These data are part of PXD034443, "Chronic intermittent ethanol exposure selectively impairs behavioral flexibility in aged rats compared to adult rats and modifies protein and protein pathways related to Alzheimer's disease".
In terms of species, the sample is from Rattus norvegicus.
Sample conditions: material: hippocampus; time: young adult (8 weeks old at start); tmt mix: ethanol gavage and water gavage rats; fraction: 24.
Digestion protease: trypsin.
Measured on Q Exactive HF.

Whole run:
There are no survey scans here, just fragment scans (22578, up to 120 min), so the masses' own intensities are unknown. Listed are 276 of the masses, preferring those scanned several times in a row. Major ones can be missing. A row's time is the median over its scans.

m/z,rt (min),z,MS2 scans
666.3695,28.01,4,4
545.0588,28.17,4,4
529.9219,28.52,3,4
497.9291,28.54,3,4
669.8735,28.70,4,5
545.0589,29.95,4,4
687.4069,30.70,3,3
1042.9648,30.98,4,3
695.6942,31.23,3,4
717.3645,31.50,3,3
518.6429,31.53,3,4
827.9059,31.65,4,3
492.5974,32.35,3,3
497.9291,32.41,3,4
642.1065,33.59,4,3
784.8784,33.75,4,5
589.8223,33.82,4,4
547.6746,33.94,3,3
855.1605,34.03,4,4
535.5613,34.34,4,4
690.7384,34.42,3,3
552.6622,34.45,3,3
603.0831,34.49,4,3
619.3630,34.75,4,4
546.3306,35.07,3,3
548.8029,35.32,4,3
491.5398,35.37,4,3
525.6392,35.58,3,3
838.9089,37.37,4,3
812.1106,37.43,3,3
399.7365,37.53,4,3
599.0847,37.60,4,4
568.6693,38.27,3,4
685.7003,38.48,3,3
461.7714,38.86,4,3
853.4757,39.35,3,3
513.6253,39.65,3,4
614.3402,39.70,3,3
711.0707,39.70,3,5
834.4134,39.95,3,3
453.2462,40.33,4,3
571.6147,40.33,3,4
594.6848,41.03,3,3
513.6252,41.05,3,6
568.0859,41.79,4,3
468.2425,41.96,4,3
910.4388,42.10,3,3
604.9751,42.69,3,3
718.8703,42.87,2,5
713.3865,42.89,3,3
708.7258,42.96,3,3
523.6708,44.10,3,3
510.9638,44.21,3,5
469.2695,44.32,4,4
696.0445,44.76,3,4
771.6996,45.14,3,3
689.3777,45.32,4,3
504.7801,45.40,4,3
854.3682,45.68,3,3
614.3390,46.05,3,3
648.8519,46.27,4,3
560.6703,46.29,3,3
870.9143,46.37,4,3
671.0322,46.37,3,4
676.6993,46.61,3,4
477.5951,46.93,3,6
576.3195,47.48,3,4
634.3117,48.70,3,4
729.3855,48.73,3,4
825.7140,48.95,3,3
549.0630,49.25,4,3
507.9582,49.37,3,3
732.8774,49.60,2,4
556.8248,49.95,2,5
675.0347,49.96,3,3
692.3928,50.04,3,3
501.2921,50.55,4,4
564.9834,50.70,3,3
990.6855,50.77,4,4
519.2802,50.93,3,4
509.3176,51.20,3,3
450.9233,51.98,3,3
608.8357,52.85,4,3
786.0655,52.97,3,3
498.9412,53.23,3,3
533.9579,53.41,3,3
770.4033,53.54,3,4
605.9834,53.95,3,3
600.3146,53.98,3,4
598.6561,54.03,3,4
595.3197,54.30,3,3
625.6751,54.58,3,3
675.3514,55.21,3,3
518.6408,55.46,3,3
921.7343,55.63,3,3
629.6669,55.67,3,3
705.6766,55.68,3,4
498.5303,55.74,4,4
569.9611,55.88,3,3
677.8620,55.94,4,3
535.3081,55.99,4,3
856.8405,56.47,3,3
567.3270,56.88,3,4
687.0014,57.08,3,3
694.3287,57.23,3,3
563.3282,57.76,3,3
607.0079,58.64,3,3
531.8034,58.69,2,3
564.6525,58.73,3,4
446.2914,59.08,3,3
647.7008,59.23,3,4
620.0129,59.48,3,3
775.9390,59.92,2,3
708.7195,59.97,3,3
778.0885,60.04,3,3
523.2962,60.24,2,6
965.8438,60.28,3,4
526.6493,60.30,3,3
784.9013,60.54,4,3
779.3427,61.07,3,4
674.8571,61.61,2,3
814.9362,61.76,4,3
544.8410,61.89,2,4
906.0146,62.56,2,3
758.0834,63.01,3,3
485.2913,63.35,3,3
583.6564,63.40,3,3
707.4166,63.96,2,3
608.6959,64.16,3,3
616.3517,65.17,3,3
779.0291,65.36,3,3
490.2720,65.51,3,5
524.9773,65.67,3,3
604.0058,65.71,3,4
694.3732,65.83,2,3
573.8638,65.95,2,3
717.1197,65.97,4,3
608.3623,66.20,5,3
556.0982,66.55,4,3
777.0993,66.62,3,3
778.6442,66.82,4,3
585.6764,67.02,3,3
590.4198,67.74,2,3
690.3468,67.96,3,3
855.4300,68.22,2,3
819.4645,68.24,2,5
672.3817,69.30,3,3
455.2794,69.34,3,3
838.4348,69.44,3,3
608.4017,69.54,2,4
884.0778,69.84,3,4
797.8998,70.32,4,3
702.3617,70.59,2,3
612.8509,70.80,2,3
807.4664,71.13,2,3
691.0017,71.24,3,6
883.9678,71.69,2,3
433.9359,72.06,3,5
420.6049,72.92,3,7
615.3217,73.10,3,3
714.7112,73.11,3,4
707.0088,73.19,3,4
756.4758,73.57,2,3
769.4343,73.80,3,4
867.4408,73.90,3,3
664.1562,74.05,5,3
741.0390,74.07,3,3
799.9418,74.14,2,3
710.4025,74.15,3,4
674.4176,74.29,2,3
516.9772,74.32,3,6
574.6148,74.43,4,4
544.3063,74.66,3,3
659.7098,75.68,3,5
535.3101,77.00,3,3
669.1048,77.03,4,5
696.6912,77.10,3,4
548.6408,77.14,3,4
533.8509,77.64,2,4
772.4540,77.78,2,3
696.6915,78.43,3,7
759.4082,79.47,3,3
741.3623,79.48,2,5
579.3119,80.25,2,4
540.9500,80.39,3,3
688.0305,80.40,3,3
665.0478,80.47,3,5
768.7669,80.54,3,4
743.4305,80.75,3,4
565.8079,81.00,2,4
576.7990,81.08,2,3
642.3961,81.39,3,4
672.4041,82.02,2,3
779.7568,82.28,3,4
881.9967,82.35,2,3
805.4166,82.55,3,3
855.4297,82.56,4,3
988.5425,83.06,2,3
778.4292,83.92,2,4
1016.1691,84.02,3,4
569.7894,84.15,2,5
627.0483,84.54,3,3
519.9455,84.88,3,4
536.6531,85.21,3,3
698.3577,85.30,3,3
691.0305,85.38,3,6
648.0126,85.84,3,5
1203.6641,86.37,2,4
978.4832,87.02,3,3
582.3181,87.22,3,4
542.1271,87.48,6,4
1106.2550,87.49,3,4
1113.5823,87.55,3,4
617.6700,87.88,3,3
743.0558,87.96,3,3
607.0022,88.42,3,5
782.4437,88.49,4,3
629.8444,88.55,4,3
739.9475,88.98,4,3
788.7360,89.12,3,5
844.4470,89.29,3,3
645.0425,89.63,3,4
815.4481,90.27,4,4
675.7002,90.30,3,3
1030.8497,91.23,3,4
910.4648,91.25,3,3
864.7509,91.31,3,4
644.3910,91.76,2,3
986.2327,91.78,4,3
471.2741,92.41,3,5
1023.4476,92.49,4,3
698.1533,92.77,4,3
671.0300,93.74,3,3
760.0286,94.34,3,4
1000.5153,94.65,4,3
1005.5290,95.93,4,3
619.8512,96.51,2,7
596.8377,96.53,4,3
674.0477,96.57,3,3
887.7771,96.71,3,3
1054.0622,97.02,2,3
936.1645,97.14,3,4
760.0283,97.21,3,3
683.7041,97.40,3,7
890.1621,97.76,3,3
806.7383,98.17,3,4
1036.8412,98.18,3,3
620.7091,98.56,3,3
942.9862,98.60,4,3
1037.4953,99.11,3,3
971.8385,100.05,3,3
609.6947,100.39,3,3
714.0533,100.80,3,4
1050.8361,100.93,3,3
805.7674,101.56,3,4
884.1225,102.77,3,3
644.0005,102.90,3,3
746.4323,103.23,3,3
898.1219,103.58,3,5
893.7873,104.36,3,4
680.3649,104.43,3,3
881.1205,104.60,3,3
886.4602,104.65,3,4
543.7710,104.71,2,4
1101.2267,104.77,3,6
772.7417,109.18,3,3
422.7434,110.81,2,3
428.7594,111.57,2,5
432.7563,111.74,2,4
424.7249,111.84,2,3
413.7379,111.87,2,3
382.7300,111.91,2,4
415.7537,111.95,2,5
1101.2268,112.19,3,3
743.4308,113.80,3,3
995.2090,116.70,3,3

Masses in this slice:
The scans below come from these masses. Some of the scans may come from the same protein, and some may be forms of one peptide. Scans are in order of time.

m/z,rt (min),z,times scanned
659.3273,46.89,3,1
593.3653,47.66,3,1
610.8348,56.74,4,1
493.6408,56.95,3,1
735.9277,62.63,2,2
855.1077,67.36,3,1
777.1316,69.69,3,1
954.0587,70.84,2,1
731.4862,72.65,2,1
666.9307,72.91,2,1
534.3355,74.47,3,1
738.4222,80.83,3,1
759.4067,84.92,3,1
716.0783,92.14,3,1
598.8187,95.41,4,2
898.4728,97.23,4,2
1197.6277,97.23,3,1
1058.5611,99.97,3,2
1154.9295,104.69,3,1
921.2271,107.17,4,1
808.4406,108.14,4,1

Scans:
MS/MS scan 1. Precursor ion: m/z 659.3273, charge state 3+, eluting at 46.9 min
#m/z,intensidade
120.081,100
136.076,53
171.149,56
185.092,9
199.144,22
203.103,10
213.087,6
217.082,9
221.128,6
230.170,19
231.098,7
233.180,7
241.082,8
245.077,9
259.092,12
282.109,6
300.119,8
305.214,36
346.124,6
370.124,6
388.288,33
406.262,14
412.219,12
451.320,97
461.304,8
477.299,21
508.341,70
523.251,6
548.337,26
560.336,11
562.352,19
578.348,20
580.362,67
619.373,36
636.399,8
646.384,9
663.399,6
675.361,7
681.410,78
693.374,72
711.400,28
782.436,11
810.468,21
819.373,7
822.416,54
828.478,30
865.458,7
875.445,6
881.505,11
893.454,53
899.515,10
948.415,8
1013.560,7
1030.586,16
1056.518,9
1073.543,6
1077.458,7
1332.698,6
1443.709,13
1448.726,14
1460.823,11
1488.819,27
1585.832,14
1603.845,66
Interpretation: VVSSTSEEEEAFTEK[TMTpro]
Posterior probability: 99%
Source protein: Oxidation resistance protein 1 (Oxr1, Q4V8B0)
Peak annotations: 120.08 is imm F | 171.15 is a_2 | 199.14 is b_2 | 305.21 is whole tag | 346.12 is int SEE | 451.32 is y_1 | 562.35 is y_2-H2O | 580.36 is y_2 | 663.40 is y_3-H2O | 681.41 is y_3 | 810.47 is y_4-H2O | 819.37 is b_8 | 828.48 is y_4 | 881.51 is y_5-H2O | 899.52 is y_5 | 948.42 is b_9 | 1077.46 is b_10

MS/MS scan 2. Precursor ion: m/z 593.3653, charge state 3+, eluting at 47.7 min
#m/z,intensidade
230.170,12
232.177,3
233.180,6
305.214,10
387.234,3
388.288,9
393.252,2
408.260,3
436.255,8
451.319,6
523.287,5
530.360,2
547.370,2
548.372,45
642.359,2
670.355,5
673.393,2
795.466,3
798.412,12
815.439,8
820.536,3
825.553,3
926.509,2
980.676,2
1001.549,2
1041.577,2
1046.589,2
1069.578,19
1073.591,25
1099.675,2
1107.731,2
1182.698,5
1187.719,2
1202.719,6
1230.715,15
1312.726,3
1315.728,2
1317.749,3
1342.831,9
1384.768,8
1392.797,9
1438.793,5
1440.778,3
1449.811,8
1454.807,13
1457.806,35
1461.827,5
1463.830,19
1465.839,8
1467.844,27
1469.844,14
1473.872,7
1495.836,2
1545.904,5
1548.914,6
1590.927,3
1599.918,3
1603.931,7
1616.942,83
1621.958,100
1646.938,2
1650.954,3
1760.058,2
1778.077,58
Interpretation: [TMTpro]-MSFQK[TMTpro]PK[TMTpro]
Posterior probability: 99%
Source protein: Oxidation resistance protein 1 (Oxr1, Q4V8B0)
Peak annotations: 305.21 is whole tag | 408.26 is a_1 | 436.26 is b_1 | 451.32 is y_1 | 523.29 is b_2 | 530.36 is y_2-H2O | 548.37 is y_2 | 642.36 is a_3 | 670.36 is b_3 | 798.41 is b_4 | 980.68 is y_3 | 1202.72 is a_5 | 1230.72 is b_5 | 1342.83 is y_6 | 1778.08 is p

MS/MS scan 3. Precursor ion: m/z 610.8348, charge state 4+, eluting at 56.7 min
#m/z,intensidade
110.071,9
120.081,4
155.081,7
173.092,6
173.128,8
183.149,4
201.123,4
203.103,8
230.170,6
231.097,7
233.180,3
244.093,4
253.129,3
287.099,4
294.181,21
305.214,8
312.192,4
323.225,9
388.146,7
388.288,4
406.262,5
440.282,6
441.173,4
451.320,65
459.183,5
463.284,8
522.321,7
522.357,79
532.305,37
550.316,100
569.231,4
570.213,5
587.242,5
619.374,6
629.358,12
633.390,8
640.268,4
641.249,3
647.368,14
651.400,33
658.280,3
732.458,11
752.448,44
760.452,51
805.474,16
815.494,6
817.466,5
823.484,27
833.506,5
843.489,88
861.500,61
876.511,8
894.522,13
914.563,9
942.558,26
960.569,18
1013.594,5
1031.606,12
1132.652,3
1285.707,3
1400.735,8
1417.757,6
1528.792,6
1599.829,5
Interpretation: [TMTpro]-TGSPLTVATGNDQAATEAK[TMTpro]
Posterior probability: 99%
Source protein: SH3-containing GRB2-like protein 3-interacting protein 1 (Sgip1, P0DJJ3)
Peak annotations: 155.08 is int AT-H2O | 173.09 is int AT | 173.13 is int TV-CO | 201.12 is int TV | 203.10 is int TE-CO | 231.10 is int TE | 244.09 is int DQ | 287.10 is int GND | 294.18 is int PLT-H2O | 305.21 is whole tag | 312.19 is int PLT | 388.15 is int TGND | 406.26 is b_1 | 451.32 is y_1 | 463.28 is b_2 | 522.32 is a_3 | 522.36 is y_2 | 532.31 is b_3-H2O | 550.32 is b_3 | 619.37 is a_4 | 629.36 is b_4-H2O | 633.39 is y_3-H2O | 647.37 is b_4 | 651.40 is y_3 | 732.46 is a_5 | 752.45 is y_4 | 760.45 is b_5 | 805.47 is y_5-H2O | 823.48 is y_5 | 833.51 is a_6 | 843.49 is b_6-H2O | 861.50 is b_6 | 876.51 is y_6-H2O | 894.52 is y_6 | 942.56 is b_7-H2O | 960.57 is b_7 | 1013.59 is b_8-H2O | 1031.61 is b_8 | 1132.65 is b_9 | 1285.71 is b_11-H2O | 1400.74 is b_12-H2O | 1528.79 is b_13-H2O | 1599.83 is b_14-H2O

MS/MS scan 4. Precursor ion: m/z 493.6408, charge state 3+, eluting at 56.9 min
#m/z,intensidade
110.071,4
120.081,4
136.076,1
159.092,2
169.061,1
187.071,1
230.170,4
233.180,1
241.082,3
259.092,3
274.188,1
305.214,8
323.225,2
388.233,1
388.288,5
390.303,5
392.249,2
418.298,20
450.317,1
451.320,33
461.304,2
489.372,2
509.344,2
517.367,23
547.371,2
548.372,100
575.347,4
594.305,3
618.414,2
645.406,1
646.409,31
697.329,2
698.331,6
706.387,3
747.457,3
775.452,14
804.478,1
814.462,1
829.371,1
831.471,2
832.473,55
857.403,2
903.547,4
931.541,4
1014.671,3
Interpretation: [TMTpro]-LVEEGVPK[TMTpro]
Posterior probability: 99%
Source protein: Acetyl-coenzyme A transporter 1 (Slc33a1, Q6AYY8)
Peak annotations: 169.06 is int EG-H2O | 187.07 is int EG | 241.08 is int EE-H2O | 259.09 is int EE | 305.21 is whole tag | 390.30 is a_1 | 418.30 is b_1 | 451.32 is y_1 | 489.37 is a_2 | 517.37 is b_2 | 548.37 is y_2 | 618.41 is a_3 | 646.41 is b_3 | 747.46 is a_4 | 775.45 is b_4 | 804.48 is a_5 | 814.46 is b_5-H2O | 832.47 is b_5 | 903.55 is a_6 | 931.54 is b_6

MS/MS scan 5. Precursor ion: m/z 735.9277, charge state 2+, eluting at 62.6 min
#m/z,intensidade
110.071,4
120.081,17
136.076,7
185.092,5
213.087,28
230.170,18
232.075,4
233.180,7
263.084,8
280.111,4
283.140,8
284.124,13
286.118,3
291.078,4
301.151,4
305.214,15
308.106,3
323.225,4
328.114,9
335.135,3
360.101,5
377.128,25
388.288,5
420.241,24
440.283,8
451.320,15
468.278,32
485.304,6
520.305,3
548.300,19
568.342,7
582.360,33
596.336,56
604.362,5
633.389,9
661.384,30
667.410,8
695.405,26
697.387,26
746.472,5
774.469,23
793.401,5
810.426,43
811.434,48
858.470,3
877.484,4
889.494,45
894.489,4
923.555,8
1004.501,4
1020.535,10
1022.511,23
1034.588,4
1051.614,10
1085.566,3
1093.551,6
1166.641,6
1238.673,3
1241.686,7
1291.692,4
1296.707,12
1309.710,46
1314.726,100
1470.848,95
Interpretation: [TMTpro]-DQLIDMK[TMTpro]
Posterior probability: 99%
Source protein: Fibrinogen alpha chain (Fga, P06399)
Peak annotations: 305.21 is whole tag | 420.24 is b_1 | 451.32 is y_1 | 520.31 is a_2 | 548.30 is b_2 | 582.36 is y_2 | 633.39 is a_3 | 661.38 is b_3 | 697.39 is y_3 | 746.47 is a_4 | 774.47 is b_4 | 889.49 is b_5 | 923.56 is y_5 | 1020.54 is b_6 | 1034.59 is y_6-NH3 | 1051.61 is y_6 | 1470.85 is p

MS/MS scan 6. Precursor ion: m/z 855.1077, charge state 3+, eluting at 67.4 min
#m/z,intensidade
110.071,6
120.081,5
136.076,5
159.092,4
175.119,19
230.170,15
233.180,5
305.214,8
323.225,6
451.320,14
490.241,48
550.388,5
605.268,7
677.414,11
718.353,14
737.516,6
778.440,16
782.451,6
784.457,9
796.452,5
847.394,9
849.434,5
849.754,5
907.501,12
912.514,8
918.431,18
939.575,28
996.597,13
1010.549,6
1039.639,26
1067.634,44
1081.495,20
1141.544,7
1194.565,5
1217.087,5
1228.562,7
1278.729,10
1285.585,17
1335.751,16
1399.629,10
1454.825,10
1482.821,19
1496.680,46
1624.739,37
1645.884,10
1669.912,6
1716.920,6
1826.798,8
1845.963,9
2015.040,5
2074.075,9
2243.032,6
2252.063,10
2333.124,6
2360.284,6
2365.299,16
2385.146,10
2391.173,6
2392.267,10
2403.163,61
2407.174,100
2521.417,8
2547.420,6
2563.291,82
Interpretation: [TMTpro]-K[TMTpro]SN[Deamidated]GAPNGFYAEIDWER
Posterior probability: 98%
Source protein: SH3-containing GRB2-like protein 3-interacting protein 1 (Sgip1, P0DJJ3)
Peak annotations: 120.08 is imm F | 136.08 is imm Y | 159.09 is imm W | 175.12 is y_1 | 305.21 is whole tag | 490.24 is y_3 | 605.27 is y_4 | 718.35 is y_5 | 737.52 is b_1 | 847.39 is y_6 | 849.43 is p-NH3³⁺ | 918.43 is y_7 | 939.58 is b_3 | 996.60 is b_4 | 1039.64 is a_5 | 1067.63 is b_5 | 1081.50 is y_8 | 1228.56 is y_9 | 1278.73 is b_7 | 1285.59 is y_10 | 1335.75 is b_8 | 1399.63 is y_11 | 1454.83 is a_9 | 1482.82 is b_9 | 1496.68 is y_12 | 1624.74 is y_14 | 1645.88 is b_10 | 1716.92 is b_11 | 1826.80 is y_16 | 1845.96 is b_12 | 2074.08 is b_14 | 2563.29 is p

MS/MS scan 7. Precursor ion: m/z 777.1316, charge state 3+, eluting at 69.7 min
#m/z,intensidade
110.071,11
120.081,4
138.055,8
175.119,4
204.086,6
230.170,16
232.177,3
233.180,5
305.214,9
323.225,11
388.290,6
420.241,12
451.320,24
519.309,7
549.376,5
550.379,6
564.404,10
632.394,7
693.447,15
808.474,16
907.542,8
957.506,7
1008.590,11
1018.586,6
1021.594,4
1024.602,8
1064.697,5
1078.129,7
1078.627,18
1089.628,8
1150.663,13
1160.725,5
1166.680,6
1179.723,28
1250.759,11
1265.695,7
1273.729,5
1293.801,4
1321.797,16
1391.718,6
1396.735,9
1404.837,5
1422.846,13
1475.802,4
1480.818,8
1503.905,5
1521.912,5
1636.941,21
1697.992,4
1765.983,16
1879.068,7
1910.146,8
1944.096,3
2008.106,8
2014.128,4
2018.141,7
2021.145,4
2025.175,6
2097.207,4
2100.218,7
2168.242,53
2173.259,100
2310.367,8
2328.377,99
Interpretation: [TMTpro]-DVLK[TMTpro]N[Deamidated]AATVDELK[TMTpro]
Posterior probability: 99%
Source protein: SH3-containing GRB2-like protein 3-interacting protein 1 (Sgip1, P0DJJ3)
Peak annotations: 305.21 is whole tag | 420.24 is b_1 | 451.32 is y_1 | 519.31 is b_2 | 564.40 is y_2 | 632.39 is b_3 | 693.45 is y_3 | 808.47 is y_4 | 907.54 is y_5 | 1008.59 is y_6 | 1064.70 is b_4 | 1150.66 is y_8 | 1179.72 is b_5 | 1250.76 is b_6 | 1265.70 is y_9 | 1293.80 is a_7 | 1321.80 is b_7 | 1404.84 is b_8-H2O | 1422.85 is b_8 | 1503.91 is b_9-H2O | 1521.91 is b_9 | 1636.94 is b_10 | 1697.99 is y_10 | 1765.98 is b_11 | 1879.07 is b_12 | 1910.15 is y_12

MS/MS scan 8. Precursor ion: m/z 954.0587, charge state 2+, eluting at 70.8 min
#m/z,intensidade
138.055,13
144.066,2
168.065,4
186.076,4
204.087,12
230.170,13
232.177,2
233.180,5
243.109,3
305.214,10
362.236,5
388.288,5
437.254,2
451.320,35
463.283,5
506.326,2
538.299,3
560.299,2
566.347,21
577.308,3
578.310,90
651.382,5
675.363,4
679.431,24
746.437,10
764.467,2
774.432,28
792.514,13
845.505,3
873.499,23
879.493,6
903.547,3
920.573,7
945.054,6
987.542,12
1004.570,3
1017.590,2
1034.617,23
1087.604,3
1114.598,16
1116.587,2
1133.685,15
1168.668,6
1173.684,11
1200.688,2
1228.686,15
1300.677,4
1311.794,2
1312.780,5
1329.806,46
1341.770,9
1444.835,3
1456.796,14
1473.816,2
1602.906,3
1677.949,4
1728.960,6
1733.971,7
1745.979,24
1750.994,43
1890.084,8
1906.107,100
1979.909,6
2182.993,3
Interpretation: [TMTpro]-GTDPVVNQIIDK[TMTpro]
Posterior probability: 99%
Source protein: Glypican 5 (Gpc5, A0ABK0LRH5)
Peak annotations: 243.11 is int NQ | 305.21 is whole tag | 362.24 is b_1 | 451.32 is y_1 | 463.28 is b_2 | 538.30 is int PVVNQ | 560.30 is b_3-H2O | 566.35 is y_2 | 578.31 is b_3 | 651.38 is int PVVNQI | 675.36 is b_4 | 679.43 is y_3 | 746.44 is a_5 | 774.43 is b_5 | 792.51 is y_4 | 845.51 is a_6 | 873.50 is b_6 | 903.55 is y_5-NH3 | 920.57 is y_5 | 945.05 is p-H2O²⁺ | 987.54 is b_7 | 1017.59 is y_6-NH3 | 1034.62 is y_6 | 1133.69 is y_7 | 1200.69 is a_9 | 1228.69 is b_9 | 1311.79 is y_9-H2O | 1312.78 is y_9-NH3 | 1329.81 is y_9 | 1341.77 is b_10 | 1444.84 is y_10 | 1456.80 is b_11

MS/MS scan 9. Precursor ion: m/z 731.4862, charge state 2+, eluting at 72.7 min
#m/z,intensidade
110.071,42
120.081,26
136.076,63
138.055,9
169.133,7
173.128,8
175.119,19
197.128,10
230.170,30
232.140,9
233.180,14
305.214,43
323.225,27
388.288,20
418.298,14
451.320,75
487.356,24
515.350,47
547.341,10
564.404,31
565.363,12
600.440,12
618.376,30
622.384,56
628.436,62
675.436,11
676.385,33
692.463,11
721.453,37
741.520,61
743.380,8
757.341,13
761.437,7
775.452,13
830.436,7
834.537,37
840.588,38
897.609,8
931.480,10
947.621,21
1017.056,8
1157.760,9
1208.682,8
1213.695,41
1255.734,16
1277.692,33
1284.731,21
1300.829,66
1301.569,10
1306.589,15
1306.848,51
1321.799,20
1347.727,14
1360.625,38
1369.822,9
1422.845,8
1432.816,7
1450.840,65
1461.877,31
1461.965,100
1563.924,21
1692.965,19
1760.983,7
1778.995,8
Interpretation: unassigned

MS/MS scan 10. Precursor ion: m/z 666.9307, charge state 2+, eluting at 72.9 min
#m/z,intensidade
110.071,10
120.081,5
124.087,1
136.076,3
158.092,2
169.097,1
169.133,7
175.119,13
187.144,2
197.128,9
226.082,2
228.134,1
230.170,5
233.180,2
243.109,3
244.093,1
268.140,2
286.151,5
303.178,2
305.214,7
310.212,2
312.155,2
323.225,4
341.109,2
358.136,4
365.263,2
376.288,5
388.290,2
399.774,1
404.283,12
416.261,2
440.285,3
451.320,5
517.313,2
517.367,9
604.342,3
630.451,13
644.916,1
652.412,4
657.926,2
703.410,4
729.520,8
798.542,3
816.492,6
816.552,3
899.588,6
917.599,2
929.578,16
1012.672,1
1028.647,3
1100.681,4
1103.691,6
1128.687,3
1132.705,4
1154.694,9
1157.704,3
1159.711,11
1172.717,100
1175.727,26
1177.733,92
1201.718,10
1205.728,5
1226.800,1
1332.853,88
Interpretation: [TMTpro]-VLLVSTLQR
Posterior probability: 99%
Source protein: Tectonin beta-propeller repeat containing 2 (Tecpr2, A0ABK0LI88)
Peak annotations: 158.09 is y_1-NH3 | 175.12 is y_1 | 286.15 is y_2-NH3 | 303.18 is y_2 | 305.21 is whole tag | 376.29 is a_1 | 404.28 is b_1 | 416.26 is y_3 | 517.31 is y_4 | 517.37 is b_2 | 604.34 is y_5 | 630.45 is b_3 | 657.93 is p-H2O²⁺ | 703.41 is y_6 | 729.52 is b_4 | 798.54 is b_5-H2O | 816.49 is y_7 | 816.55 is b_5 | 899.59 is b_6-H2O | 917.60 is b_6 | 929.58 is y_8 | 1012.67 is b_7-H2O | 1332.85 is p

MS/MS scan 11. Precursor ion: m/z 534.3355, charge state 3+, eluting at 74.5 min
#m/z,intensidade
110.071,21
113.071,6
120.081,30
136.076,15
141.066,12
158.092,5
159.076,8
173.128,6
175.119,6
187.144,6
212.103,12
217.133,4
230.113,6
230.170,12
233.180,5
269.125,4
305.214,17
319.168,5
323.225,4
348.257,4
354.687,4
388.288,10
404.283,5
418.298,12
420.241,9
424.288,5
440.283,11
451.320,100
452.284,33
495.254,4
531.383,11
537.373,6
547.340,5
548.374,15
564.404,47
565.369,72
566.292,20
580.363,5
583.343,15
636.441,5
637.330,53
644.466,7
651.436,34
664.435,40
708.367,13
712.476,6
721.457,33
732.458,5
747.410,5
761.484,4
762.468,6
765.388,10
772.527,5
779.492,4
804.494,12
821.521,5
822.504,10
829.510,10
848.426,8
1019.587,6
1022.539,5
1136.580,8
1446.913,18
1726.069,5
Interpretation: [TMTpro]-FLVGTQSLK[TMTpro]
Posterior probability: 99%
Source protein: EARP and GARP complex-interacting protein 1 (Eipr1, Q5PPK9)
Peak annotations: 120.08 is imm F | 141.07 is int GT-H2O | 159.08 is int GT | 212.10 is int TQ-H2O | 230.11 is int TQ | 305.21 is whole tag | 424.29 is a_1 | 451.32 is y_1 | 452.28 is b_1 | 537.37 is a_2 | 564.40 is y_2 | 565.37 is b_2 | 636.44 is a_3 | 651.44 is y_3 | 664.44 is b_3 | 721.46 is b_4 | 761.48 is y_4-H2O | 762.47 is y_4-NH3 | 779.49 is y_4 | 804.49 is b_5-H2O | 822.50 is b_5 | 1019.59 is b_7-H2O

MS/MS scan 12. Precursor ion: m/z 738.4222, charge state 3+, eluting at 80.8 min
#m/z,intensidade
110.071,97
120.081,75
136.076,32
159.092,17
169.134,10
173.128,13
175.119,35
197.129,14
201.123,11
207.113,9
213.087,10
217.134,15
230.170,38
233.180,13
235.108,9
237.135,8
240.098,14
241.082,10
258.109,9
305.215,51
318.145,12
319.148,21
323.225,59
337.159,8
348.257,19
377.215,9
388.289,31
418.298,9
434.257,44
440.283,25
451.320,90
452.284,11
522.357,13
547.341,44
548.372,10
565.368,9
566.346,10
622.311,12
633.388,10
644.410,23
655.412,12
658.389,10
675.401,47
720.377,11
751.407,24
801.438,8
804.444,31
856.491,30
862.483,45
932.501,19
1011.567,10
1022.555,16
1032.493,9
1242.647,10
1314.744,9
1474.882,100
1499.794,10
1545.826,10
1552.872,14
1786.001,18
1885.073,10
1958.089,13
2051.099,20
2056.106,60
Interpretation: no reliable match

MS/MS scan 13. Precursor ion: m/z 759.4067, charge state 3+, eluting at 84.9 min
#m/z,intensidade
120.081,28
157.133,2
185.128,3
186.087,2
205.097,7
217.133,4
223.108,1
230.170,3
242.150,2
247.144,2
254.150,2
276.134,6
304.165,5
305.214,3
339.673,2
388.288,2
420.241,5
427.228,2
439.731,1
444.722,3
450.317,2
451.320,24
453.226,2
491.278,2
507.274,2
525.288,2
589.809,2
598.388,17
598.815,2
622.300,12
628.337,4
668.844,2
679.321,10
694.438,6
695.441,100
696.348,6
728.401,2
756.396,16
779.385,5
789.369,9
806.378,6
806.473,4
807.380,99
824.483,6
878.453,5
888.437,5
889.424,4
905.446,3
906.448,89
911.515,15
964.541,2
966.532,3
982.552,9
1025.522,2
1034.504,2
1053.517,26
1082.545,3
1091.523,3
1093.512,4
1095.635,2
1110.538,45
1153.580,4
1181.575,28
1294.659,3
Interpretation: [TMTpro]-DSDGQVFGALASEPFK[TMTpro]
Posterior probability: 99%
Source protein: Oxidation resistance protein 1 (Oxr1, Q4V8B0)
Peak annotations: 120.08 is imm F | 157.13 is int AL-CO | 185.13 is int AL | 186.09 is int GQ | 205.10 is int FG | 242.15 is int GAL | 247.14 is int VF | 276.13 is int FGA | 304.17 is int VFG | 305.21 is whole tag | 420.24 is b_1 | 451.32 is y_1 | 507.27 is b_2 | 598.39 is y_2 | 622.30 is b_3 | 679.32 is b_4 | 695.44 is y_3 | 779.39 is a_5 | 789.37 is b_5-H2O | 806.47 is y_4-H2O | 807.38 is b_5 | 824.48 is y_4 | 878.45 is a_6 | 888.44 is b_6-H2O | 889.42 is b_6-NH3 | 906.45 is b_6 | 911.52 is y_5 | 964.54 is y_6-H2O | 982.55 is y_6 | 1025.52 is a_7 | 1053.52 is b_7 | 1082.55 is a_8 | 1093.51 is b_8-NH3 | 1095.64 is y_7 | 1110.54 is b_8 | 1153.58 is a_9 | 1181.58 is b_9 | 1294.66 is b_10

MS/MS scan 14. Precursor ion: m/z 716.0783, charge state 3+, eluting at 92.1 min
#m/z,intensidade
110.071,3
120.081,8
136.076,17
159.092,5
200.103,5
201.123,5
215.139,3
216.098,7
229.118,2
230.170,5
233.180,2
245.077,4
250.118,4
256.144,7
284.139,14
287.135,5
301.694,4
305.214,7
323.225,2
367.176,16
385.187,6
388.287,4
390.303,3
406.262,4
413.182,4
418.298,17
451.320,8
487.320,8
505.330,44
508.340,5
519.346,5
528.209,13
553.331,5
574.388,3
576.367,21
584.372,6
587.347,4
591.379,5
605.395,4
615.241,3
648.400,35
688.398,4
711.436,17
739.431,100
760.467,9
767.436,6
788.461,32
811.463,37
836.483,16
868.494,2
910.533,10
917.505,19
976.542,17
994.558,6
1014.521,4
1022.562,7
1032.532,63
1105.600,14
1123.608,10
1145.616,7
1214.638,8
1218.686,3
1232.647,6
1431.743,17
Interpretation: [TMTpro]-TIGYPWTLVYGT[Dehydrated]GK[TMTpro]
Posterior probability: 90%
Source protein: Oxidation resistance protein 1 (Oxr1, Q4V8B0)
Peak annotations: 136.08 is imm Y | 159.09 is imm W | 215.14 is int TL | 256.14 is int PW-CO | 284.14 is int PW | 305.21 is whole tag | 367.18 is int PWT-H2O | 385.19 is int PWT | 406.26 is b_1 | 451.32 is y_1 | 508.34 is y_2 | 519.35 is b_2 | 576.37 is b_3 | 591.38 is y_3 | 648.40 is y_4 | 711.44 is a_4 | 739.43 is b_4 | 811.46 is y_5 | 836.48 is b_5 | 910.53 is y_6 | 1022.56 is b_6 | 1105.60 is b_7-H2O | 1123.61 is b_7 | 1218.69 is b_8-H2O

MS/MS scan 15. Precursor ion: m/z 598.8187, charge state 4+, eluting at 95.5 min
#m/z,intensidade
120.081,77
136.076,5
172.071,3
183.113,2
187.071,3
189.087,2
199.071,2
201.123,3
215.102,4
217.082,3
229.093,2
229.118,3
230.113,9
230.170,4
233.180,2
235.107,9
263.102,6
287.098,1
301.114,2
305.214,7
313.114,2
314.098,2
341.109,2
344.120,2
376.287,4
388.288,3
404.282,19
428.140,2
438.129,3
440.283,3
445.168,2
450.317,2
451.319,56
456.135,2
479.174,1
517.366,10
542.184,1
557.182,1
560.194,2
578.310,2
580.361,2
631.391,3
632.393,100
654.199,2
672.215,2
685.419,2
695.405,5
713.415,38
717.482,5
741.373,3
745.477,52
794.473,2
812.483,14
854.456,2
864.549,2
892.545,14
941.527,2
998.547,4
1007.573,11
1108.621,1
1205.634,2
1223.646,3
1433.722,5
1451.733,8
Interpretation: [TMTpro]-VIDIFDTDGNGEVDFK[TMTpro]
Posterior probability: 99%
Source protein: Calcineurin subunit B type 1 (Ppp3r1, P63100)
Peak annotations: 120.08 is imm F | 172.07 is int GN | 187.07 is int GE | 189.09 is int DT-CO | 199.07 is int DT-H2O | 201.12 is int ID-CO | 215.10 is int VD | 217.08 is int DT | 229.09 is int GNG | 229.12 is int ID | 235.11 is int FD-CO | 263.10 is int FD | 287.10 is int DGN | 301.11 is int NGE | 305.21 is whole tag | 344.12 is int DGNG | 376.29 is a_1 | 404.28 is b_1 | 451.32 is y_1 | 479.17 is int FDTD | 517.37 is b_2 | 632.39 is b_3 | 695.41 is y_3-H2O | 713.42 is y_3 | 717.48 is a_4 | 745.48 is b_4 | 794.47 is y_4-H2O | 812.48 is y_4 | 864.55 is a_5 | 892.55 is b_5 | 941.53 is y_5 | 998.55 is y_6 | 1007.57 is b_6 | 1108.62 is b_7 | 1205.63 is b_8-H2O | 1223.65 is b_8 | 1433.72 is b_11-H2O | 1451.73 is b_11

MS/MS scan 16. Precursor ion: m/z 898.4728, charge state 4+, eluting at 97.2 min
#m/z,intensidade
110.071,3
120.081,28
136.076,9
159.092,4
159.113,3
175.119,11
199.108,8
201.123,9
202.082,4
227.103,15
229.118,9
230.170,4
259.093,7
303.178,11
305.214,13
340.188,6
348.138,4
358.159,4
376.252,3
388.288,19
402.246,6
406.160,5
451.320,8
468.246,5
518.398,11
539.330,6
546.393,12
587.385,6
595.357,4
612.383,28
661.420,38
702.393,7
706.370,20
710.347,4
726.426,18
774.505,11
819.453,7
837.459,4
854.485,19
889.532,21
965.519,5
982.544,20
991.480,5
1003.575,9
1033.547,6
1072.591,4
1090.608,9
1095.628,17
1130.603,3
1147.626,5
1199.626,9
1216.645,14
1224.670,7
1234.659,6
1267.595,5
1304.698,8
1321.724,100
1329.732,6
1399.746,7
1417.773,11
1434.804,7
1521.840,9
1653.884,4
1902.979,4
Interpretation: K[TMTpro]LDLDNSGSLSVEEFMSLPELQQNPLVQR
Posterior probability: 99%
Source protein: Calcineurin subunit B type 1 (Ppp3r1, P63100)
Peak annotations: 120.08 is imm F | 175.12 is y_1 | 199.11 is int PE-CO | 201.12 is int SL | 202.08 is int NS | 227.10 is int PE | 229.12 is int LD | 259.09 is int EE | 303.18 is y_2 | 305.21 is whole tag | 340.19 is int LPE | 358.16 is int VEE | 402.25 is y_3 | 406.16 is int EEF | 468.25 is int PELQ | 518.40 is a_2 | 546.39 is b_2 | 595.36 is y_5-NH3 | 612.38 is y_5 | 661.42 is b_3 | 710.35 is int PELQQN | 726.43 is y_6 | 774.51 is b_4 | 837.46 is y_7-NH3 | 854.49 is y_7 | 889.53 is b_5 | 965.52 is y_8-NH3 | 982.54 is y_8 | 1003.58 is b_6 | 1072.59 is b_7-H2O | 1090.61 is b_7 | 1095.63 is y_9 | 1130.60 is b_8-NH3 | 1147.63 is b_8 | 1216.65 is b_9-H2O | 1224.67 is y_10 | 1234.66 is b_9 | 1304.70 is y_11-NH3 | 1321.72 is y_11 | 1329.73 is b_10-H2O | 1521.84 is y_13

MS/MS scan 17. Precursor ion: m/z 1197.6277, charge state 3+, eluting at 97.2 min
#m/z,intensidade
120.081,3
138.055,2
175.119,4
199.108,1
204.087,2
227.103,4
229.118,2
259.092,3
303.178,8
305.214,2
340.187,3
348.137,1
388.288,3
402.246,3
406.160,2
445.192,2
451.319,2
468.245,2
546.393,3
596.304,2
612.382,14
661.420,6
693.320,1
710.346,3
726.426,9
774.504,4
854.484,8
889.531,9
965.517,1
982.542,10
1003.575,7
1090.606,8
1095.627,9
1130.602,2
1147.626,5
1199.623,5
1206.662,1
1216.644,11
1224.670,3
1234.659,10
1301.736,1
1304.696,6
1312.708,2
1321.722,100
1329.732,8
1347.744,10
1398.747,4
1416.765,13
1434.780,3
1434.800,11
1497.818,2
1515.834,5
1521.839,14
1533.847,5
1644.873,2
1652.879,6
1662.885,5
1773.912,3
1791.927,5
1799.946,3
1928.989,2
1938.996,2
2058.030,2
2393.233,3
The same neutral mass as scan 16, in a different charge state and at about the same time. Shared peaks include that scan's y_5, y_6, y_7, y_8, y_9, y_10, y_11 and y_13.
Interpretation: K[TMTpro]LDLDNSGSLSVEEFMSLPELQQNPLVQR
Posterior probability: 99%
Source protein: Calcineurin subunit B type 1 (Ppp3r1, P63100)
Peak annotations: 120.08 is imm F | 175.12 is y_1 | 199.11 is int PE-CO | 227.10 is int PE | 229.12 is int LD | 259.09 is int EE | 303.18 is y_2 | 305.21 is whole tag | 340.19 is int LPE | 402.25 is y_3 | 406.16 is int EEF | 445.19 is int SVEE | 468.25 is int PELQ | 546.39 is b_2 | 596.30 is int PELQQ | 612.38 is y_5 | 661.42 is b_3 | 710.35 is int PELQQN | 726.43 is y_6 | 774.50 is b_4 | 854.48 is y_7 | 889.53 is b_5 | 965.52 is y_8-NH3 | 982.54 is y_8 | 1003.58 is b_6 | 1090.61 is b_7 | 1095.63 is y_9 | 1130.60 is b_8-NH3 | 1147.63 is b_8 | 1206.66 is y_10-H2O | 1216.64 is b_9-H2O | 1224.67 is y_10 | 1234.66 is b_9 | 1304.70 is y_11-NH3 | 1321.72 is y_11 | 1329.73 is b_10-H2O | 1347.74 is b_10 | 1416.77 is b_11-H2O | 1434.78 is b_11 | 1434.80 is y_12 | 1515.83 is b_12-H2O | 1521.84 is y_13 | 1533.85 is b_12 | 1652.88 is y_14 | 1662.89 is b_13 | 1773.91 is b_14-H2O | 1791.93 is b_14 | 1799.95 is y_15 | 1928.99 is y_16 | 1939.00 is b_15 | 2058.03 is y_17

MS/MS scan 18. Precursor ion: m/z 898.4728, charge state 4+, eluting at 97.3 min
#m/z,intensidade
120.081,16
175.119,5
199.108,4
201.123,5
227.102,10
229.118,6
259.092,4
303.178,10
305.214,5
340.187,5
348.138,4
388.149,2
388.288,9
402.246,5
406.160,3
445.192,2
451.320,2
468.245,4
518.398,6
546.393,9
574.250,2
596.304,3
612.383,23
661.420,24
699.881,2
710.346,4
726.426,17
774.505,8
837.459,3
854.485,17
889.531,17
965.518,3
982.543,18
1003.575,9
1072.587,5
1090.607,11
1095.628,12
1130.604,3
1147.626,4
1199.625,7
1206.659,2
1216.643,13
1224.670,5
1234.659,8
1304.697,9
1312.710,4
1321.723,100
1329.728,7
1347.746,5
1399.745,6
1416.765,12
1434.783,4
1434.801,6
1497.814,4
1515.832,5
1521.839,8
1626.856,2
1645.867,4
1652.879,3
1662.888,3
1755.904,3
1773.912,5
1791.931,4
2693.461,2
Same precursor as scan 16 and at about the same time. Recurring here: scan 16's y_5, y_6, y_7, y_8, y_9, y_10, y_11 and y_13.
Interpretation: K[TMTpro]LDLDNSGSLSVEEFMSLPELQQNPLVQR
Posterior probability: 99%
Source protein: Calcineurin subunit B type 1 (Ppp3r1, P63100)
Peak annotations: 120.08 is imm F | 175.12 is y_1 | 199.11 is int PE-CO | 201.12 is int SL | 227.10 is int PE | 229.12 is int LD | 259.09 is int EE | 303.18 is y_2 | 305.21 is whole tag | 340.19 is int LPE | 388.15 is int EEF-H2O | 402.25 is y_3 | 406.16 is int EEF | 445.19 is int SVEE | 468.25 is int PELQ | 518.40 is a_2 | 546.39 is b_2 | 596.30 is int PELQQ | 612.38 is y_5 | 661.42 is b_3 | 710.35 is int PELQQN | 726.43 is y_6 | 774.51 is b_4 | 837.46 is y_7-NH3 | 854.49 is y_7 | 889.53 is b_5 | 965.52 is y_8-NH3 | 982.54 is y_8 | 1003.58 is b_6 | 1072.59 is b_7-H2O | 1090.61 is b_7 | 1095.63 is y_9 | 1130.60 is b_8-NH3 | 1147.63 is b_8 | 1206.66 is y_10-H2O | 1216.64 is b_9-H2O | 1224.67 is y_10 | 1234.66 is b_9 | 1304.70 is y_11-NH3 | 1321.72 is y_11 | 1329.73 is b_10-H2O | 1347.75 is b_10 | 1416.77 is b_11-H2O | 1434.78 is b_11 | 1434.80 is y_12 | 1515.83 is b_12-H2O | 1521.84 is y_13 | 1645.87 is b_13-NH3 | 1652.88 is y_14 | 1662.89 is b_13 | 1773.91 is b_14-H2O | 1791.93 is b_14

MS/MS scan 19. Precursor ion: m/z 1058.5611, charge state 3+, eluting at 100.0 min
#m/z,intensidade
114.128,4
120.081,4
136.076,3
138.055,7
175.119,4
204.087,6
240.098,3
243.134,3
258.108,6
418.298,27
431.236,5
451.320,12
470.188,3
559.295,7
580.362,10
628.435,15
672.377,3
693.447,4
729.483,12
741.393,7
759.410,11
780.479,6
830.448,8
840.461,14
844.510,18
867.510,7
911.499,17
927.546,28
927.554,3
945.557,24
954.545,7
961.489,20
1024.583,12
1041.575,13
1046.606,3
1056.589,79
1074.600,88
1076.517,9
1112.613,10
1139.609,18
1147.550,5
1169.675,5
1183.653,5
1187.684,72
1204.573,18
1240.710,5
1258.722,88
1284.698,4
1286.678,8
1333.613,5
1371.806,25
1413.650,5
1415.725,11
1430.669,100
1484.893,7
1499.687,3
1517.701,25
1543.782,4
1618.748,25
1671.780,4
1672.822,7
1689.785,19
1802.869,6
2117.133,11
Interpretation: [TMTpro]-LPLTDTELALIATSPEGADMASLQQQR
Posterior probability: 99%
Source protein: Perilipin (Plin3, A0A8I6A147)
Peak annotations: 175.12 is y_1 | 240.10 is int EGA-H2O | 243.13 is int EL | 258.11 is int EGA | 418.30 is b_1 | 431.24 is y_3 | 470.19 is int PEGAD | 559.30 is y_4 | 628.44 is b_3 | 672.38 is y_5 | 729.48 is b_4 | 741.39 is y_6-H2O | 759.41 is y_6 | 830.45 is y_7 | 844.51 is b_5 | 927.55 is b_6-H2O | 945.56 is b_6 | 961.49 is y_8 | 1046.61 is a_7 | 1056.59 is b_7-H2O | 1074.60 is b_7 | 1076.52 is y_9 | 1147.55 is y_10 | 1169.68 is b_8-H2O | 1187.68 is b_8 | 1204.57 is y_11 | 1240.71 is b_9-H2O | 1258.72 is b_9 | 1333.61 is y_12 | 1371.81 is b_10 | 1413.65 is y_13-NH3 | 1430.67 is y_13 | 1484.89 is b_11 | 1499.69 is y_14-H2O | 1517.70 is y_14 | 1618.75 is y_15 | 1671.78 is y_16-H2O | 1689.79 is y_16 | 1802.87 is y_17

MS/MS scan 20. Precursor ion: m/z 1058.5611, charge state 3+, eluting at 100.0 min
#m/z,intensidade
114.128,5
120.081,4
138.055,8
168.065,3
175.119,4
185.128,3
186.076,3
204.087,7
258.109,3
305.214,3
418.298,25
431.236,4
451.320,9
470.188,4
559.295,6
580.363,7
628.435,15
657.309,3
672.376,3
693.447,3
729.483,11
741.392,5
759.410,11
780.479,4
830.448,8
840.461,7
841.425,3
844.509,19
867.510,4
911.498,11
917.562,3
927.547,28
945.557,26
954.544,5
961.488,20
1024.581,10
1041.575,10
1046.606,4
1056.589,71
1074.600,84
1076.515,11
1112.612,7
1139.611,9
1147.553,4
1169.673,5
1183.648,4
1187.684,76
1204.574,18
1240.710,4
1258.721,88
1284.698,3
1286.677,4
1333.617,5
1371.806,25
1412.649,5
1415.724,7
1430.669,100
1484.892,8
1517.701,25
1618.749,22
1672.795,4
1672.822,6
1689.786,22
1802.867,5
The same precursor as scan 19 and at about the same time. The peaks in common include scan 19's y_10, y_11, y_12, y_13, y_14, y_15, y_16 and y_17.
Interpretation: [TMTpro]-LPLTDTELALIATSPEGADMASLQQQR
Posterior probability: 99%
Source protein: Perilipin (Plin3, A0A8I6A147)
Peak annotations: 175.12 is y_1 | 185.13 is int LA | 258.11 is int EGA | 305.21 is whole tag | 418.30 is b_1 | 431.24 is y_3 | 470.19 is int PEGAD | 559.30 is y_4 | 628.44 is b_3 | 657.31 is int PLTDTE | 672.38 is y_5 | 729.48 is b_4 | 759.41 is y_6 | 830.45 is y_7 | 844.51 is b_5 | 917.56 is a_6 | 927.55 is b_6-H2O | 945.56 is b_6 | 961.49 is y_8 | 1046.61 is a_7 | 1056.59 is b_7-H2O | 1074.60 is b_7 | 1076.52 is y_9 | 1147.55 is y_10 | 1169.67 is b_8-H2O | 1187.68 is b_8 | 1204.57 is y_11 | 1240.71 is b_9-H2O | 1258.72 is b_9 | 1333.62 is y_12 | 1371.81 is b_10 | 1412.65 is y_13-H2O | 1430.67 is y_13 | 1484.89 is b_11 | 1517.70 is y_14 | 1618.75 is y_15 | 1689.79 is y_16 | 1802.87 is y_17

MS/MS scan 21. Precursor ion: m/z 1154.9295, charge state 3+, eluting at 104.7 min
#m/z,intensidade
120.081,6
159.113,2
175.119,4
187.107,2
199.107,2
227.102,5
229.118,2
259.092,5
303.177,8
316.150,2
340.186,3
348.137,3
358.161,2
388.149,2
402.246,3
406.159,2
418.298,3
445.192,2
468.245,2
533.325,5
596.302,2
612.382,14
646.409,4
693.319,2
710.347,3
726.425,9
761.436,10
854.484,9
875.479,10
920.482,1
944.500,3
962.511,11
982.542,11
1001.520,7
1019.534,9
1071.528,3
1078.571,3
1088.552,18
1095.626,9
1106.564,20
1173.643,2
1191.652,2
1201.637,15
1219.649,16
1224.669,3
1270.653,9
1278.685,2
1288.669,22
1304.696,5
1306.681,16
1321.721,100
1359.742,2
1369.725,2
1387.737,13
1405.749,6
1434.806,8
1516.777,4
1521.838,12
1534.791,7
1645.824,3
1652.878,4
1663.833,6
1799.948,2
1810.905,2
Relative to scan 17, this peptide measures about 128.09 Da lighter. Recurring here: scan 17's y_8, y_9, y_10, y_11, y_12, y_13, y_14 and y_15. Shifted by that mass: scan 17's b_2 to 418.30 (b_1 here), b_3 to 533.33 (b_2 here), b_4 to 646.41 (b_3 here), b_5 to 761.44 (b_4 here), b_6 to 875.48 (b_5 here).
Interpretation: [TMTpro]-LDLDNSGSLSVEEFMSLPELQQNPLVQR
Posterior probability: 99%
Source protein: Calcineurin subunit B type 1 (Ppp3r1, P63100)
Peak annotations: 120.08 is imm F | 159.11 is int SV-CO | 175.12 is y_1 | 187.11 is int SV | 199.11 is int PE-CO | 227.10 is int PE | 229.12 is int DL | 259.09 is int EE | 303.18 is y_2 | 316.15 is int SVE | 340.19 is int LPE | 358.16 is int VEE | 388.15 is int EEF-H2O | 402.25 is y_3 | 406.16 is int EEF | 418.30 is b_1 | 445.19 is int SVEE | 468.25 is int PELQ | 533.33 is b_2 | 596.30 is int PELQQ | 612.38 is y_5 | 646.41 is b_3 | 710.35 is int PELQQN | 726.43 is y_6 | 761.44 is b_4 | 854.48 is y_7 | 875.48 is b_5 | 944.50 is b_6-H2O | 962.51 is b_6 | 982.54 is y_8 | 1001.52 is b_7-H2O | 1019.53 is b_7 | 1078.57 is a_8 | 1088.55 is b_8-H2O | 1095.63 is y_9 | 1106.56 is b_8 | 1191.65 is a_9 | 1201.64 is b_9-H2O | 1219.65 is b_9 | 1224.67 is y_10 | 1278.69 is a_10 | 1288.67 is b_10-H2O | 1304.70 is y_11-NH3 | 1306.68 is b_10 | 1321.72 is y_11 | 1387.74 is b_11-H2O | 1405.75 is b_11 | 1434.81 is y_12 | 1516.78 is b_12-H2O | 1521.84 is y_13 | 1534.79 is b_12 | 1645.82 is b_13-H2O | 1652.88 is y_14 | 1663.83 is b_13 | 1799.95 is y_15 | 1810.91 is b_14

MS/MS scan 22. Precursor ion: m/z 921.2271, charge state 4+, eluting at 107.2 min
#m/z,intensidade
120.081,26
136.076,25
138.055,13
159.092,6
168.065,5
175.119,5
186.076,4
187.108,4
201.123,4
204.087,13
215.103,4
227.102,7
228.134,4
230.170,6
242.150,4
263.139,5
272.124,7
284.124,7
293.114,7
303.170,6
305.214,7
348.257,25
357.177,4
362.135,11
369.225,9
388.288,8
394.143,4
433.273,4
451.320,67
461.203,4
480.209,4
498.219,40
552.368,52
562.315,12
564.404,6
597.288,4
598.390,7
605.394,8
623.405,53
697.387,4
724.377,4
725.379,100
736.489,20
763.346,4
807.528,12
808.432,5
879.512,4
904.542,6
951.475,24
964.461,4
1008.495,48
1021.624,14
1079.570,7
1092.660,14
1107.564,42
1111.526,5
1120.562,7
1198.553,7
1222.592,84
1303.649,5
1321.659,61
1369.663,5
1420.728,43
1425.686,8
Interpretation: [TMTpro]-QEYPEGVDVVYESVGGAMFDLAVDALATK[TMTpro]
Posterior probability: 99%
Source protein: 15-oxoprostaglandin 13-reductase (Ptgr3, D4A264)
Peak annotations: 120.08 is imm F | 136.08 is imm Y | 187.11 is int SV | 215.10 is int VD | 227.10 is int PE | 263.14 is int VY | 272.12 is int GVD | 284.12 is int PEG | 293.11 is int EY | 305.21 is whole tag | 357.18 is int AVDA | 394.14 is int MFD | 433.27 is b_1 | 451.32 is y_1 | 498.22 is int PEGVD | 552.37 is y_2 | 562.32 is b_2 | 597.29 is int PEGVDV | 605.39 is y_3-H2O | 623.41 is y_3 | 697.39 is a_3 | 725.38 is b_3 | 736.49 is y_4 | 807.53 is y_5 | 904.54 is y_6-H2O | 951.48 is b_5 | 1008.50 is b_6 | 1021.62 is y_7 | 1079.57 is a_7 | 1092.66 is y_8 | 1107.56 is b_7 | 1222.59 is b_8 | 1303.65 is b_9-H2O | 1321.66 is b_9 | 1420.73 is b_10

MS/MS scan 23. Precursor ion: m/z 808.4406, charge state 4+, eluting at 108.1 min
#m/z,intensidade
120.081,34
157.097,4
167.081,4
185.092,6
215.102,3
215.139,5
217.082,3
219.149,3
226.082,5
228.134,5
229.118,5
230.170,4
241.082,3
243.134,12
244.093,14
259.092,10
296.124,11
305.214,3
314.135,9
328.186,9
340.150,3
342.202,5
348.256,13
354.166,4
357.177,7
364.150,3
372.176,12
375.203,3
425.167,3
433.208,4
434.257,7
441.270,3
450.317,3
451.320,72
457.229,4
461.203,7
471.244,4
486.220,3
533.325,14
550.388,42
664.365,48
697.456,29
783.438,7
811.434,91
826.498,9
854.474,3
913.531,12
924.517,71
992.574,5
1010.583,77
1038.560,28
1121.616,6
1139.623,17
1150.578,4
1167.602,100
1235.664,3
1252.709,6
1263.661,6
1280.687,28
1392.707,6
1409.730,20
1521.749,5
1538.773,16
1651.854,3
Interpretation: [TMTpro]-EVMFLNELEEILDVIEPSEFVK[TMTpro]
Posterior probability: 99%
Source protein: Serine/threonine-protein phosphatase 2A 56 kDa regulatory subunit (Ppp2r5c, A0A8I6A0C3)
Peak annotations: 120.08 is imm F | 157.10 is int PS-CO | 167.08 is int PS-H2O | 185.09 is int PS | 215.10 is int DV | 215.14 is int EL-CO | 217.08 is int SE | 226.08 is int NE-H2O | 228.13 is int LN | 229.12 is int LD | 241.08 is int EE-H2O | 243.13 is int EL | 244.09 is int NE | 259.09 is int EE | 296.12 is int EPS-H2O | 305.21 is whole tag | 314.14 is int EPS | 328.19 is int LDV | 342.20 is int ILD | 354.17 is int ELE-H2O | 357.18 is int LNE | 364.15 is int SEF | 372.18 is int ELE | 375.20 is int FLN | 434.26 is b_1 | 441.27 is int ILDV | 451.32 is y_1 | 457.23 is int DVIE | 461.20 is int PSEF | 471.24 is int EILD | 486.22 is int NELE | 533.33 is b_2 | 550.39 is y_2 | 664.37 is b_3 | 697.46 is y_3 | 783.44 is a_4 | 811.43 is b_4 | 826.50 is y_4 | 913.53 is y_5 | 924.52 is b_5 | 992.57 is y_6-H2O | 1010.58 is y_6 | 1038.56 is b_6 | 1121.62 is y_7-H2O | 1139.62 is y_7 | 1150.58 is b_7-NH3 | 1167.60 is b_7 | 1252.71 is y_8 | 1263.66 is b_8-NH3 | 1280.69 is b_8 | 1392.71 is b_9-NH3 | 1409.73 is b_9 | 1521.75 is b_10-NH3 | 1538.77 is b_10 | 1651.85 is b_11

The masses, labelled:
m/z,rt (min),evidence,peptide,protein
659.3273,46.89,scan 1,VVSSTSEEEEAFTEK[TMTpro],Oxr1
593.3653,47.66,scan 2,[TMTpro]-MSFQK[TMTpro]PK[TMTpro],Oxr1
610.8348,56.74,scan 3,[TMTpro]-TGSPLTVATGNDQAATEAK[TMTpro],Sgip1
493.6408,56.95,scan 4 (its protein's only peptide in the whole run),[TMTpro]-LVEEGVPK[TMTpro],Slc33a1 (rests on one peptide)
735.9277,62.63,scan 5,[TMTpro]-DQLIDMK[TMTpro],Fga
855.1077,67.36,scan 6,[TMTpro]-K[TMTpro]SN[Deamidated]GAPNGFYAEIDWER,Sgip1
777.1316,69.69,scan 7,[TMTpro]-DVLK[TMTpro]N[Deamidated]AATVDELK[TMTpro],Sgip1
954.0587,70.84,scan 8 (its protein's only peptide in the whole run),[TMTpro]-GTDPVVNQIIDK[TMTpro],Gpc5 (rests on one peptide)
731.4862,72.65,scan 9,unlabelled,-
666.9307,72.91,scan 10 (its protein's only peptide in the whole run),[TMTpro]-VLLVSTLQR,Tecpr2 (rests on one peptide)
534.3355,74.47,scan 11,[TMTpro]-FLVGTQSLK[TMTpro],Eipr1
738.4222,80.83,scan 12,unlabelled,-
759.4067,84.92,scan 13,[TMTpro]-DSDGQVFGALASEPFK[TMTpro],Oxr1
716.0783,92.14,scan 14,[TMTpro]-TIGYPWTLVYGT[Dehydrated]GK[TMTpro],Oxr1
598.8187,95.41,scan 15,[TMTpro]-VIDIFDTDGNGEVDFK[TMTpro],Ppp3r1
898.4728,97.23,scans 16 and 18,K[TMTpro]LDLDNSGSLSVEEFMSLPELQQNPLVQR,Ppp3r1
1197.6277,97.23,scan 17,K[TMTpro]LDLDNSGSLSVEEFMSLPELQQNPLVQR,Ppp3r1
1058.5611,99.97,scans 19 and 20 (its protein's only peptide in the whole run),[TMTpro]-LPLTDTELALIATSPEGADMASLQQQR,Plin3 (rests on one peptide)
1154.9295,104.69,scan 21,[TMTpro]-LDLDNSGSLSVEEFMSLPELQQNPLVQR,Ppp3r1
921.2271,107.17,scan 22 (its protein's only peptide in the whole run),[TMTpro]-QEYPEGVDVVYESVGGAMFDLAVDALATK[TMTpro],Ptgr3 (rests on one peptide)
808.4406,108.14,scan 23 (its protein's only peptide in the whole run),[TMTpro]-EVMFLNELEEILDVIEPSEFVK[TMTpro],Ppp2r5c (rests on one peptide)

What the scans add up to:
- Scans 1, 2, 13 and 14: 4 peptides of Oxidation resistance protein 1 (Oxr1, Q4V8B0). These scans cover residues 82-88, 192-206, 696-709 and 734-749 of its 839 residues.
- Scans 3, 6 and 7: 3 peptides of SH3-containing GRB2-like protein 3-interacting protein 1 (Sgip1, P0DJJ3). These scans cover residues 59-75, 128-140 and 263-281 of its 827 residues.
- Scans 15, 16, 17, 18 and 21: 3 peptides of Calcineurin subunit B type 1 (Ppp3r1, P63100). These scans cover residues 29-73 of its 170 residues.